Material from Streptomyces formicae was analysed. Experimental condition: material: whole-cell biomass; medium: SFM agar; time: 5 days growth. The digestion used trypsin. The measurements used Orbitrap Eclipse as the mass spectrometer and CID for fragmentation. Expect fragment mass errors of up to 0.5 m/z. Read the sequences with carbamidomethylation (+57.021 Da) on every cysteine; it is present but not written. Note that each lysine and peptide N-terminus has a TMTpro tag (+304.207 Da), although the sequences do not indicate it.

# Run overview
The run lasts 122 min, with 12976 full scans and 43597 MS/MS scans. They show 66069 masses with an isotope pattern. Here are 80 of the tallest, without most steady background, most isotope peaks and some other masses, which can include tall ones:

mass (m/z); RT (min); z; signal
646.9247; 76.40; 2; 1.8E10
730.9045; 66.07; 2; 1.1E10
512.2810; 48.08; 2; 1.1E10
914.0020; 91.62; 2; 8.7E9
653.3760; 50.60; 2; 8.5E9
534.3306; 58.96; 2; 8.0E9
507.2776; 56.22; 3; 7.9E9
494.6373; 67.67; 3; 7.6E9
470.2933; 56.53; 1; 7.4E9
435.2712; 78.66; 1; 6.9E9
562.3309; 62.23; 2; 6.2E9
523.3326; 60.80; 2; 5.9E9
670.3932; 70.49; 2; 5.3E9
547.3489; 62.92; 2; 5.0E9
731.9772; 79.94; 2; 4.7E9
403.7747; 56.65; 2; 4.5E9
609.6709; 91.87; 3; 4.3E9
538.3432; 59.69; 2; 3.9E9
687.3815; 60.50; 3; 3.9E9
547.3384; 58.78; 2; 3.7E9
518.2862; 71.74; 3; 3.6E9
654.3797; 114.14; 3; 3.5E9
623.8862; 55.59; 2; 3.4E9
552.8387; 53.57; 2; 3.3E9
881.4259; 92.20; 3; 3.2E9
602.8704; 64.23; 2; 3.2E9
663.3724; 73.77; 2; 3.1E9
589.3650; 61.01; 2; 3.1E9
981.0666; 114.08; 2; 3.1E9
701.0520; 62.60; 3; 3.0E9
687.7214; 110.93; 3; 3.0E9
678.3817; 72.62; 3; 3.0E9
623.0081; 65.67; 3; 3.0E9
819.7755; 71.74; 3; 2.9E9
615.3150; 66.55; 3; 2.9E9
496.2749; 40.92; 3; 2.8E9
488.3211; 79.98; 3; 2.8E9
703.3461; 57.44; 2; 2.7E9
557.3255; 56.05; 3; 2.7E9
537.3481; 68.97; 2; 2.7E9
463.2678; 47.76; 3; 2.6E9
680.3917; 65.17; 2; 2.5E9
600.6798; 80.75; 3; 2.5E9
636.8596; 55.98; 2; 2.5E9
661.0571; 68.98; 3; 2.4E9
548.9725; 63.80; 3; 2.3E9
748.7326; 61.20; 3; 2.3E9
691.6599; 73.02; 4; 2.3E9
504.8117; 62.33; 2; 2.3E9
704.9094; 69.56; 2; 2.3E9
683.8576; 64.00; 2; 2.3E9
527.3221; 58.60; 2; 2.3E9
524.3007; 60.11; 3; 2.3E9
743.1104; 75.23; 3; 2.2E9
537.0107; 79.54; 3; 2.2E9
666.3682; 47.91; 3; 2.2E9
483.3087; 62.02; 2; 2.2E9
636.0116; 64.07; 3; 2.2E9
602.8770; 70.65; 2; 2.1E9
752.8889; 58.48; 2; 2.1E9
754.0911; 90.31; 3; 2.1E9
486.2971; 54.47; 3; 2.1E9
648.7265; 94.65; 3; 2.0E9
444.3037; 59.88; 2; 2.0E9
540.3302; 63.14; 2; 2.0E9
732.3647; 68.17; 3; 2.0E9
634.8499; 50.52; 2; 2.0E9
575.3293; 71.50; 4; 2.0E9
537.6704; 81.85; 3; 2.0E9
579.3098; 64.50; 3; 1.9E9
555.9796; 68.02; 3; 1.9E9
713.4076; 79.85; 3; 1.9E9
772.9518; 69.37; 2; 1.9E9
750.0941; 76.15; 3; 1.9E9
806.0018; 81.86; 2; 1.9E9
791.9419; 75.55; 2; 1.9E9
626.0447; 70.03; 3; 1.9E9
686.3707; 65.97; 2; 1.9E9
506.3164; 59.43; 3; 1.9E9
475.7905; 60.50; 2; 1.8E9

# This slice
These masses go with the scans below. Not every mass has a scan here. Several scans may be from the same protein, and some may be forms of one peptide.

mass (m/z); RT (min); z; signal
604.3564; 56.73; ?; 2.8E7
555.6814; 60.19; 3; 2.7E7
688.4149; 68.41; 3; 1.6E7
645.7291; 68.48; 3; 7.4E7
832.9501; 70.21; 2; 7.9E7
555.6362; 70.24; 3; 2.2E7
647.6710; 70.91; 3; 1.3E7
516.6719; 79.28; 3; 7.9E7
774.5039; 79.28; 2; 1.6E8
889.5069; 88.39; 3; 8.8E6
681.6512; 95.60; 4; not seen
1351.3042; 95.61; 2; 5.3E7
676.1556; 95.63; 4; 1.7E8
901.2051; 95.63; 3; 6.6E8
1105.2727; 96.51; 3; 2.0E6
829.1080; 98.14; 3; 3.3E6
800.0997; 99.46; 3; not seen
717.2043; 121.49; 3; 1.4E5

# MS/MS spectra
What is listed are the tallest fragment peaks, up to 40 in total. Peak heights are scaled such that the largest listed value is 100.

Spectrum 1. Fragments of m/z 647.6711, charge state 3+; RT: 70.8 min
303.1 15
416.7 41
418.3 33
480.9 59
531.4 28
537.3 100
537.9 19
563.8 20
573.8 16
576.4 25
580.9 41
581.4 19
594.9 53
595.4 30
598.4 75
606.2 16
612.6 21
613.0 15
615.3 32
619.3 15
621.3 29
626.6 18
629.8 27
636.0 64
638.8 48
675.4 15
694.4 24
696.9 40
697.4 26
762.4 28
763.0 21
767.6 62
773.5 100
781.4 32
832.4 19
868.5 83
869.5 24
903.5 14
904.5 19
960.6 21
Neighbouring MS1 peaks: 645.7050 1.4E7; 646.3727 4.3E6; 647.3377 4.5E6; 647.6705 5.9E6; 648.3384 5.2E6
Candidate: VGGNAEQISSYLDQR
ID confidence: 99%
Runners-up: nothing close
Interpreted peaks: 303.1 [y2 +QR], 418.3 [y3 +D], 531.4 [y4 +L], 694.4 [y5 +Y], 781.4 [y6 +S], 868.5 [y7 +S], 832.4 [b6], 960.6 [b7 +Q], 480.9 [b7^2], 537.3 [b8^2 +I], 580.9 [b9^2 +S], 762.4 [b12^2 +SYL], 696.9 [b11-H2O^2], 675.4 [a5], 615.3 [b10-H2O^2 or b4-NH3], 869.5 [y7 13C]

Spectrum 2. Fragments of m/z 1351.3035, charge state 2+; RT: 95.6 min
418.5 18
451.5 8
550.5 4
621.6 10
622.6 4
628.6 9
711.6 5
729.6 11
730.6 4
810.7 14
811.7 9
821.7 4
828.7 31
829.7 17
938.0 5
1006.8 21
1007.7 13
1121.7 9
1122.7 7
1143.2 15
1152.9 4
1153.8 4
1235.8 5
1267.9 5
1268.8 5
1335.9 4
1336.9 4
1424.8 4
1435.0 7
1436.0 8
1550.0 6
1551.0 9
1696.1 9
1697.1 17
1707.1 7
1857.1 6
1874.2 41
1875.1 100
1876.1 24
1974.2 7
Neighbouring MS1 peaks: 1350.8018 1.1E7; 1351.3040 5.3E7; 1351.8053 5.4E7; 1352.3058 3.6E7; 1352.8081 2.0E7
Candidate: LPITVPAGVDVTIDGQTVAVK
ID confidence: 99%
Runners-up: nothing close
Interpreted peaks: 451.5 [y1 +K], 550.5 [y2 +V], 621.6 [y3 +A], 821.7 [y5 +TV], 1006.8 [y7 +GQ], 1121.7 [y8 +D], 1335.9 [y10 +TI], 1435.0 [y11 +V], 1550.0 [y12 +D], 1874.2 [y16], 418.5 [b1 +L], 628.6 [b3 +PI], 729.6 [b4 +T], 828.7 [b5 +V], 1152.9 [b9], 1267.9 [b10 +D], 1696.1 [b14], 1857.1 [y16-NH3], 711.6 [b4-H2O], 810.7 [b5-H2O], 622.6 [y3 13C], 730.6 [b4 13C], 811.7 [b5-H2O 13C], 829.7 [b5 13C], 1007.7 [y7 13C], 1122.7 [y8 13C], 1336.9 [y10 13C]

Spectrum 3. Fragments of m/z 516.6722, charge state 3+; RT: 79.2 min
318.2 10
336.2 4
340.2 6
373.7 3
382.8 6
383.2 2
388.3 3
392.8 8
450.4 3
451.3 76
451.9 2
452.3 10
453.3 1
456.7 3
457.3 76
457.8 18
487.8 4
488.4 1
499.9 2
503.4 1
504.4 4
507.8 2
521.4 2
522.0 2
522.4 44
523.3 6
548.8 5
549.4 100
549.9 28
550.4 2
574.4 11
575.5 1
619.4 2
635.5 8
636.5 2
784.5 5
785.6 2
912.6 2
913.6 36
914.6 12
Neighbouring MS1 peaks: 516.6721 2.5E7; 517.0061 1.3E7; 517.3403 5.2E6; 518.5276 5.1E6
Candidate: VVAPIEIAK
ID confidence: 99%
Runners-up: nothing close
Interpreted peaks: 451.3 [y1 +K], 522.4 [y2 +A], 635.5 [y3 +I], 318.2 [y3^2], 382.8 [y4^2 +E], 487.8 [y6^2 +PI], 503.4 [b2 +VV], 574.4 [b3 +A], 336.2 [b4^2 +P], 784.5 [b5 +I], 392.8 [b5^2], 913.6 [b6 +E], 457.3 [b6^2], 549.4 [b8^2 +IA], 504.4 [y2-H2O], 575.5 [b3 13C], 636.5 [y3 13C], 785.6 [b5 13C], 914.6 [b6 13C]

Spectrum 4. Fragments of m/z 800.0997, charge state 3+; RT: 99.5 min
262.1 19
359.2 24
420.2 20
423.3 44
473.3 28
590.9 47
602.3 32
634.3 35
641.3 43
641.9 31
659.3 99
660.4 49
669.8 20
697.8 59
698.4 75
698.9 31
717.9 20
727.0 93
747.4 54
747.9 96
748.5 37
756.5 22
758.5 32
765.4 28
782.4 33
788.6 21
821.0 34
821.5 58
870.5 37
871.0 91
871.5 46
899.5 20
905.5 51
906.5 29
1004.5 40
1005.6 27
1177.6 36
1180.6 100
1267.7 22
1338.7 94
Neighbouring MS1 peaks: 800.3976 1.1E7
Candidate: LVVMQYADGIVFVGENPSR
ID confidence: 99%
Runners-up: nothing close
Interpreted peaks: 262.1 [y2 +SR], 359.2 [y3 +P], 473.3 [y4 +N], 602.3 [y5 +E], 659.3 [y6 +G], 758.5 [y7 +V], 905.5 [y8 +F], 1004.5 [y9 +V], 641.3 [b9^2], 698.4 [b10^2 +I], 747.9 [b11^2 +V], 821.0 [b12^2 +F], 870.5 [b13^2 +V], 660.4 [y6 13C], 906.5 [y8 13C], 1005.6 [y9 13C]

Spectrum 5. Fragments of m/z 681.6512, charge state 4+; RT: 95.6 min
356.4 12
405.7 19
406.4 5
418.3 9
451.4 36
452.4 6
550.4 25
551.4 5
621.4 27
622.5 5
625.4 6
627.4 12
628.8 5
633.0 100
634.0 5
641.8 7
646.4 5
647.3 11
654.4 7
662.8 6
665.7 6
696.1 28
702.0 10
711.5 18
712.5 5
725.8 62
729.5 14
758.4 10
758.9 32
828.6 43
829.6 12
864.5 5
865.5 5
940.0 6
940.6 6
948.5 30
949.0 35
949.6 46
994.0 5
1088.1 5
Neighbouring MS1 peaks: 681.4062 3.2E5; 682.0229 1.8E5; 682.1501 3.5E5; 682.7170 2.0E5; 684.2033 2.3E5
Candidate: LPITVPAGVDVTIDGQTVAVK + a sodium ion in place of a proton (+21.982 Da) (site open)
ID confidence: 40%
Runners-up: nothing close
Interpreted peaks: 451.4 [y1 +K], 550.4 [y2 +V], 621.4 [y3 +A], 949.6 [y6 +QTV], 864.5 [y14^2], 949.0 [y16^2 +PA], 418.3 [b1 +L], 729.5 [b4 +PIT], 828.6 [b5 +V], 711.5 [b4-H2O], 625.4 [b10-H2O^2], 452.4 [y1 13C], 551.4 [y2 13C], 622.5 [y3 13C], 712.5 [b4-H2O 13C], 829.6 [b5 13C]

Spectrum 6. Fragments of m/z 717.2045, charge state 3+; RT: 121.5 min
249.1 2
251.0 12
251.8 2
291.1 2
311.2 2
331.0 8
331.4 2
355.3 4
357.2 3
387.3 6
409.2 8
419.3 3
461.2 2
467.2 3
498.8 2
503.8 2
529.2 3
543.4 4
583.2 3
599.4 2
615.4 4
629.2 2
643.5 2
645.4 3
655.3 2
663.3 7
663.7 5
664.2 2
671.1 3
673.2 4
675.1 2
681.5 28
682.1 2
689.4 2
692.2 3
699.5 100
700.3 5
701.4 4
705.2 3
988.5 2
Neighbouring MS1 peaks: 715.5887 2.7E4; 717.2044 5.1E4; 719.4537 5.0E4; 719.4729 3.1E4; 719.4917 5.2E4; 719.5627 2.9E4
Candidate: none found

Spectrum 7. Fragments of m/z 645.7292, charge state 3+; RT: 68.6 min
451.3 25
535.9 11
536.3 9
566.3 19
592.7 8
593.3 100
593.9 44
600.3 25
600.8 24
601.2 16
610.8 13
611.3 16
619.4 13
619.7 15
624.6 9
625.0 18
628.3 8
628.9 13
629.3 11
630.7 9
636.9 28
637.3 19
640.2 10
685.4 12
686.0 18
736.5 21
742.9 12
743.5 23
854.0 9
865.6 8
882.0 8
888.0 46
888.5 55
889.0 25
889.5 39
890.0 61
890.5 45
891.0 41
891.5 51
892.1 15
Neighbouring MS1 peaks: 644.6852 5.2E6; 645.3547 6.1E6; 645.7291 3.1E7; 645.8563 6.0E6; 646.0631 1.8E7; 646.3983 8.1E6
Candidate: KFSVEGIDK
ID confidence: 65%
Runners-up: nothing close
Interpreted peaks: 451.3 [y1 +K], 566.3 [y2 +D], 736.5 [y4 +GI], 865.6 [y5 +E], 535.9 [b4^2], 628.9 [b6^2 +EG], 685.4 [b7^2 +I], 742.9 [b8^2 +D], 600.3 [b5^2 or y8^2]

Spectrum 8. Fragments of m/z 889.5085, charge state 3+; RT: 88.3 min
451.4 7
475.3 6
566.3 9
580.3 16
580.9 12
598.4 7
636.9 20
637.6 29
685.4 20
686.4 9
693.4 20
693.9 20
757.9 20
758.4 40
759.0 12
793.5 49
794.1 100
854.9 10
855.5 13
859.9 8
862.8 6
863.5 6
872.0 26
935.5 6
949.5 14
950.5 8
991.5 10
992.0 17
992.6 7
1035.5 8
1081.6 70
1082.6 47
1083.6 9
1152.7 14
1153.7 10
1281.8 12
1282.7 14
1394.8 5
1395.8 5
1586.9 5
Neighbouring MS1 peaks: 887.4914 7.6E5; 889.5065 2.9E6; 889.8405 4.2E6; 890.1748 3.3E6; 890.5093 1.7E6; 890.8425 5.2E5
Candidate: SLGYSHPILIEAPEGISFK
ID confidence: 99%
Runners-up: nothing close
Interpreted peaks: 451.4 [y1 +K], 598.4 [y2 +F], 685.4 [y3 +S], 855.5 [y5 +GI], 1081.6 [y7 +PE], 1152.7 [y8 +A], 1281.8 [y9 +E], 1394.8 [y10 +I], 859.9 [y13^2 +PIL], 949.5 [b6], 475.3 [b6^2], 636.9 [b9^2 +PIL], 693.4 [b10^2 +I], 757.9 [b11^2 +E], 793.5 [b12^2 +A], 935.5 [b15^2 +PEG], 992.0 [b16^2 +I], 1035.5 [b17^2 +S], 580.3 [b8^2 or y2-H2O], 686.4 [y3 13C], 950.5 [b6 13C], 1082.6 [y7 13C], 1153.7 [y8 13C], 1395.8 [y10 13C]

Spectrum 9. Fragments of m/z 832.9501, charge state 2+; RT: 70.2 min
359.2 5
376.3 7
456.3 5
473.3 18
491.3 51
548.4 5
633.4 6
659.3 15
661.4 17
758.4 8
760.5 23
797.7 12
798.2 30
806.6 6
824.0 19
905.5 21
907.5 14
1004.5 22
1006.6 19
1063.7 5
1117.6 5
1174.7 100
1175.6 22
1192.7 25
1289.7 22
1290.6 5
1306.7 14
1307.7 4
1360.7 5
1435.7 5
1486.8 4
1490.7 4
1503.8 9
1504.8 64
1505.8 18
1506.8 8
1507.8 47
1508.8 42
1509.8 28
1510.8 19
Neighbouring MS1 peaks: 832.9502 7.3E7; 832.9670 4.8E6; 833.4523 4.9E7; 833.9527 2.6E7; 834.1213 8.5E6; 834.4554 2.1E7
Relative to scan 4, the neutral mass is about 733.39 Da lighter. Recurring here: that scan's y3, y6, y7, y8 and y9.
Candidate: ADGIVFVGENPSR
ID confidence: 99%
Runners-up: nothing close
Interpreted peaks: 359.2 [y3 +PSR], 659.3 [y6 +GEN], 758.4 [y7 +V], 905.5 [y8 +F], 1004.5 [y9 +V], 1117.6 [y10 +I], 1174.7 [y11 +G], 1289.7 [y12 +D], 376.3 [b1 +A], 491.3 [b2 +D], 548.4 [b3 +G], 661.4 [b4 +I], 760.5 [b5 +V], 907.5 [b6 +F], 1006.6 [b7 +V], 1063.7 [b8 +G], 1192.7 [b9 +E], 1306.7 [b10 +N], 1490.7 [b12 +PS], 456.3 [y4-NH3], 633.4 [a4], 473.3 [y4 or b2-H2O], 824.0 [p-H2O^2], 1175.6 [y11 13C], 1290.6 [y12 13C], 1307.7 [b10 13C]

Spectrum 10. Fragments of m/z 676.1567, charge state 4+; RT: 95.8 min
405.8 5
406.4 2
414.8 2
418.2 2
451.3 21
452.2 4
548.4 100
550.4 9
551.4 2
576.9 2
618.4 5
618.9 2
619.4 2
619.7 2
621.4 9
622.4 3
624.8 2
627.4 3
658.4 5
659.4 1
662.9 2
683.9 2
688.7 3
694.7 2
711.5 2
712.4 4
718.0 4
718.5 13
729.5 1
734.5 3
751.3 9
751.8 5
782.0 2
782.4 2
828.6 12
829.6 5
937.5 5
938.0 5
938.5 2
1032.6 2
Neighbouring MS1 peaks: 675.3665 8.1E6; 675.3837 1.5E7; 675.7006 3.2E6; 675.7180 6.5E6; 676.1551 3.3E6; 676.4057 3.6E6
The same neutral mass as scan 2, at another charge and at about the same time. Shared peaks include that scan's b5, y1, y2 and y3.
Candidate: LPITVPAGVDVTIDGQTVAVK
ID confidence: 90%
Runners-up: nothing close
Interpreted peaks: 451.3 [y1 +K], 550.4 [y2 +V], 621.4 [y3 +A], 718.0 [y11^2], 937.5 [y16^2], 828.6 [b5], 734.5 [b12^2], 711.5 [b4-H2O], 782.0 [b13-H2O^2], 452.2 [y1 13C], 551.4 [y2 13C], 622.4 [y3 13C], 829.6 [b5 13C]

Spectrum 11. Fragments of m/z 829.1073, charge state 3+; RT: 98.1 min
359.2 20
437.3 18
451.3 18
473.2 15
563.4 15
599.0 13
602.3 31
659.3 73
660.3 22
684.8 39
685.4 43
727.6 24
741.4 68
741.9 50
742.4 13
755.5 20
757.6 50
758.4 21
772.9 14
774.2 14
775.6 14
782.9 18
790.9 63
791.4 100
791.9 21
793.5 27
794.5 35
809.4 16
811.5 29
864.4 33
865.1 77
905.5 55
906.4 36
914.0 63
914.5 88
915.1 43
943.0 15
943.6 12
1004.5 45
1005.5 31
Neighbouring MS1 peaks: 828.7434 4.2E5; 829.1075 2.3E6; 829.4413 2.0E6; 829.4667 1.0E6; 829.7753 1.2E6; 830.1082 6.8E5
Against scan 4, the neutral mass is about 87.02 Da heavier. Shared peaks include that scan's y3, y4, y5, y6, y7, y8 and y9. Moved by the same mass, divided by the ion's charge: scan 4's b9^2 to 684.8 (b10^2 here), b10^2 to 741.4 (b11^2 here), b11^2 to 791.4 (b12^2 here), b12^2 to 864.4 (b13^2 here), b13^2 to 914.0 (b14^2 here).
Candidate: SLVVMQYADGIVFVGENPSR
ID confidence: 90%
Runners-up: nothing close
Interpreted peaks: 359.2 [y3 +PSR], 473.2 [y4 +N], 602.3 [y5 +E], 659.3 [y6 +G], 758.4 [y7 +V], 905.5 [y8 +F], 1004.5 [y9 +V], 563.4 [b7^2], 599.0 [b8^2 +A], 684.8 [b10^2 +DG], 741.4 [b11^2 +I], 791.4 [b12^2 +V], 864.4 [b13^2 +F], 914.0 [b14^2 +V], 660.3 [y6 13C], 906.4 [y8 13C], 1005.5 [y9 13C]

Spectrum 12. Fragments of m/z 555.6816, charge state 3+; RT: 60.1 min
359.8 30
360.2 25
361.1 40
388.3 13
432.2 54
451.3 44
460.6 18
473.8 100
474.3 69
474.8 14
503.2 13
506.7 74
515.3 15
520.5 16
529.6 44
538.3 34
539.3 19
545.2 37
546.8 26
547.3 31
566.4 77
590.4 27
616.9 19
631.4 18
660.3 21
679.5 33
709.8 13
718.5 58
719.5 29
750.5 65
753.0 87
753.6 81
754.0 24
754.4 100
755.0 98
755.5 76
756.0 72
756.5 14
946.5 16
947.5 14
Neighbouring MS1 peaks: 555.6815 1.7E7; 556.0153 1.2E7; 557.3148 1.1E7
Candidate: VGEVAANIRK
ID confidence: 90%
Runners-up: nothing close
Interpreted peaks: 451.3 [y1 +K], 538.3 [y7^2], 631.4 [y9^2 +GE], 590.4 [b3 or y2-NH3]

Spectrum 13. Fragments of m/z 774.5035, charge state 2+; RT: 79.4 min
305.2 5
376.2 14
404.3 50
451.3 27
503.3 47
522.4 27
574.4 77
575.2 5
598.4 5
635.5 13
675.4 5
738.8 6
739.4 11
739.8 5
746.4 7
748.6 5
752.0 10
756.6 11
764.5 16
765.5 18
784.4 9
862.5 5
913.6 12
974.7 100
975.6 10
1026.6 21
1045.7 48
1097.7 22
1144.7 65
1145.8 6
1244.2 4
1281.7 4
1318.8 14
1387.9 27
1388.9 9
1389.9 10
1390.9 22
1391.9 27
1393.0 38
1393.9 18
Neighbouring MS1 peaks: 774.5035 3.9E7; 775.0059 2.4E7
Same neutral mass as scan 3, at another charge and at about the same time. Shared peaks include that scan's b2, b3, b5, b6, y1, y2 and y3.
Candidate: VVAPIEIAK
ID confidence: 99%
Runners-up: nothing close
Interpreted peaks: 451.3 [y1 +K], 522.4 [y2 +A], 635.5 [y3 +I], 764.5 [y4 +E], 974.7 [y6 +PI], 1045.7 [y7 +A], 1144.7 [y8 +V], 404.3 [b1 +V], 503.3 [b2 +V], 574.4 [b3 +A], 784.4 [b5 +PI], 913.6 [b6 +E], 1026.6 [b7 +I], 1097.7 [b8 +A], 746.4 [y4-H2O], 376.2 [a1], 765.5 [p-H2O^2], 575.2 [b3 13C], 975.6 [y6 13C], 1145.8 [y8 13C]

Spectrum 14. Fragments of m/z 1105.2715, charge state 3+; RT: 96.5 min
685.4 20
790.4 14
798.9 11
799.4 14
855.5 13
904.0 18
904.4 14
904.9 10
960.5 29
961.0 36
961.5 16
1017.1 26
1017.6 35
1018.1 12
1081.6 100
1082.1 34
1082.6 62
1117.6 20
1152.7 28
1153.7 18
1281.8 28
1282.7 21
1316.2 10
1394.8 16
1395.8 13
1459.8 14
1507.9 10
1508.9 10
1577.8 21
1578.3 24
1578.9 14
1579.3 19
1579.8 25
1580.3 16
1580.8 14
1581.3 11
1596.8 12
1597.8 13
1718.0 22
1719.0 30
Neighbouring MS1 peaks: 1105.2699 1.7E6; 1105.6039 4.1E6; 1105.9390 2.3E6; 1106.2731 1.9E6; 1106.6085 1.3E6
Compared with scan 8, this peptide measures about 647.29 Da heavier. The peaks in common include that scan's y3, y5, y8, y9 and y10. Shifted by that mass, divided by the ion's charge: scan 8's b6 to 1596.8 (b12 here), b6^2 to 798.9 (b12^2 here), b9^2 to 961.0 (b15^2 here), b10^2 to 1017.1 (b16^2 here).
Candidate: GSNLEFSLGYSHPILIEAPEGISFK
ID confidence: 90%
Runners-up: nothing close
Interpreted peaks: 685.4 [y3 +SFK], 855.5 [y5 +GI], 1152.7 [y8 +APE], 1281.8 [y9 +E], 1394.8 [y10 +I], 1507.9 [y11 +L], 1718.0 [y13 +PI], 1459.8 [b11], 1596.8 [b12 +H], 798.9 [b12^2], 904.0 [b14^2 +PI], 961.0 [b15^2 +L], 1017.1 [b16^2 +I], 1579.8 [b12-NH3], 1153.7 [y8 13C], 1282.7 [y9 13C], 1395.8 [y10 13C], 1508.9 [y11 13C], 1597.8 [b12 13C]

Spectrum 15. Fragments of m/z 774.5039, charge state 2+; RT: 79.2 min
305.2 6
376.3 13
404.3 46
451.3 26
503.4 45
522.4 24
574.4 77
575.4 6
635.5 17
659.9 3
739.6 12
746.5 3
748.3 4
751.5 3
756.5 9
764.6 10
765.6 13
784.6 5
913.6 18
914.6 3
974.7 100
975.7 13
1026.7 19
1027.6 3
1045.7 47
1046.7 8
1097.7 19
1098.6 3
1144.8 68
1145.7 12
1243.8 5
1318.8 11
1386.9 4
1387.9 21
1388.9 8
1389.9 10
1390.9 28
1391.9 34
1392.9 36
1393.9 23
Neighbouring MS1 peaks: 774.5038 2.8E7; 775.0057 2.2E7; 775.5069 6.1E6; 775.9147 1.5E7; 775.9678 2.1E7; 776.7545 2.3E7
Same precursor as scan 13 and at about the same time. Recurring here: scan 13's b8, y1, y2, y3, y4, y6, y7 and y8.
Candidate: VVAPIEIAK
ID confidence: 99%
Runners-up: nothing close
Interpreted peaks: 451.3 [y1 +K], 522.4 [y2 +A], 635.5 [y3 +I], 764.6 [y4 +E], 974.7 [y6 +PI], 1045.7 [y7 +A], 1144.8 [y8 +V], 404.3 [b1 +V], 503.4 [b2 +V], 574.4 [b3 +A], 784.6 [b5 +PI], 913.6 [b6 +E], 1026.7 [b7 +I], 1097.7 [b8 +A], 746.5 [y4-H2O], 376.3 [a1], 756.5 [a5], 765.6 [p-H2O^2], 575.4 [b3 13C], 914.6 [b6 13C], 975.7 [y6 13C], 1046.7 [y7 13C], 1098.6 [b8 13C], 1145.7 [y8 13C]

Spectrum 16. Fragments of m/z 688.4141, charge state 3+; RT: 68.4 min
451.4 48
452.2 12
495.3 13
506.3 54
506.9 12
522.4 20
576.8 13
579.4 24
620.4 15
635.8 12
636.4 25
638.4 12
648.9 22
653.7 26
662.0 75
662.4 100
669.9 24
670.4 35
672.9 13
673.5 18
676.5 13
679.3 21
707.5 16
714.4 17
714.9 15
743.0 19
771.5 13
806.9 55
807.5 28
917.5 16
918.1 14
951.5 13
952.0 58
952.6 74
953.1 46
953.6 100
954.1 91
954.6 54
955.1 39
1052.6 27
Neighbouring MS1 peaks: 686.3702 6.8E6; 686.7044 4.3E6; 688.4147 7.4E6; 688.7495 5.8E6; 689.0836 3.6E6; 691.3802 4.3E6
Candidate: FSVEGIDKQK
ID confidence: 99%
Runners-up: nothing close
Interpreted peaks: 451.4 [y1 +K], 579.4 [y2 +Q], 648.9 [y6^2], 638.4 [b3 +FSV], 1052.6 [b7], 743.0 [b8^2 +K], 620.4 [y5^2 or b3-H2O], 806.9 [b9^2 or y9^2]

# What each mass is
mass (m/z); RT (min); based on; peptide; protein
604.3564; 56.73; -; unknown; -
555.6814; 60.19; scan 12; VGEVAANIRK; rplF
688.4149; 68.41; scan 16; FSVEGIDKQK; rplF
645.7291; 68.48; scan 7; KFSVEGIDK (uncertain); rplF, if the peptide is right
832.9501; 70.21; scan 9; ADGIVFVGENPSR; prcA
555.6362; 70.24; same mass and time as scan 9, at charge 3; ADGIVFVGENPSR; prcA
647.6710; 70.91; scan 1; VGGNAEQISSYLDQR; prcA
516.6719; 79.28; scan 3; VVAPIEIAK; rplF
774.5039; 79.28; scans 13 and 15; VVAPIEIAK; rplF
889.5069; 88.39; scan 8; SLGYSHPILIEAPEGISFK; rplF
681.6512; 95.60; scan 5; LPITVPAGVDVTIDGQTVAVK with a sodium ion in place of a proton (+21.982 Da); the site is not settled (only a guess); rplF, if the peptide is right
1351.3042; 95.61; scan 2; LPITVPAGVDVTIDGQTVAVK; rplF
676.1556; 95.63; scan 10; LPITVPAGVDVTIDGQTVAVK; rplF
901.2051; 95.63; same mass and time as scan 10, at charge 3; LPITVPAGVDVTIDGQTVAVK; rplF
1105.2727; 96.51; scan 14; GSNLEFSLGYSHPILIEAPEGISFK; rplF
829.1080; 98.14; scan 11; SLVVMQYADGIVFVGENPSR; prcA
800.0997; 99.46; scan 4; LVVMQYADGIVFVGENPSR; prcA
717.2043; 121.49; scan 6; unknown; -

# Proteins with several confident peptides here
- Scans 1, 4, 9 and 11: 4 peptides of Proteasome subunit alpha (prcA, A0A291Q4N4). These scans cover residues 29-48 and 155-169 of its 261 residues.
- Scans 2, 3, 8, 10, 12, 13, 14, 15 and 16: 6 peptides of Large ribosomal subunit protein uL6 (rplF, A0A291QE32). These scans cover residues 7-27, 37-45, 101-125 and 132-151 of its 179 residues. Scans 5 and 7 may belong here too.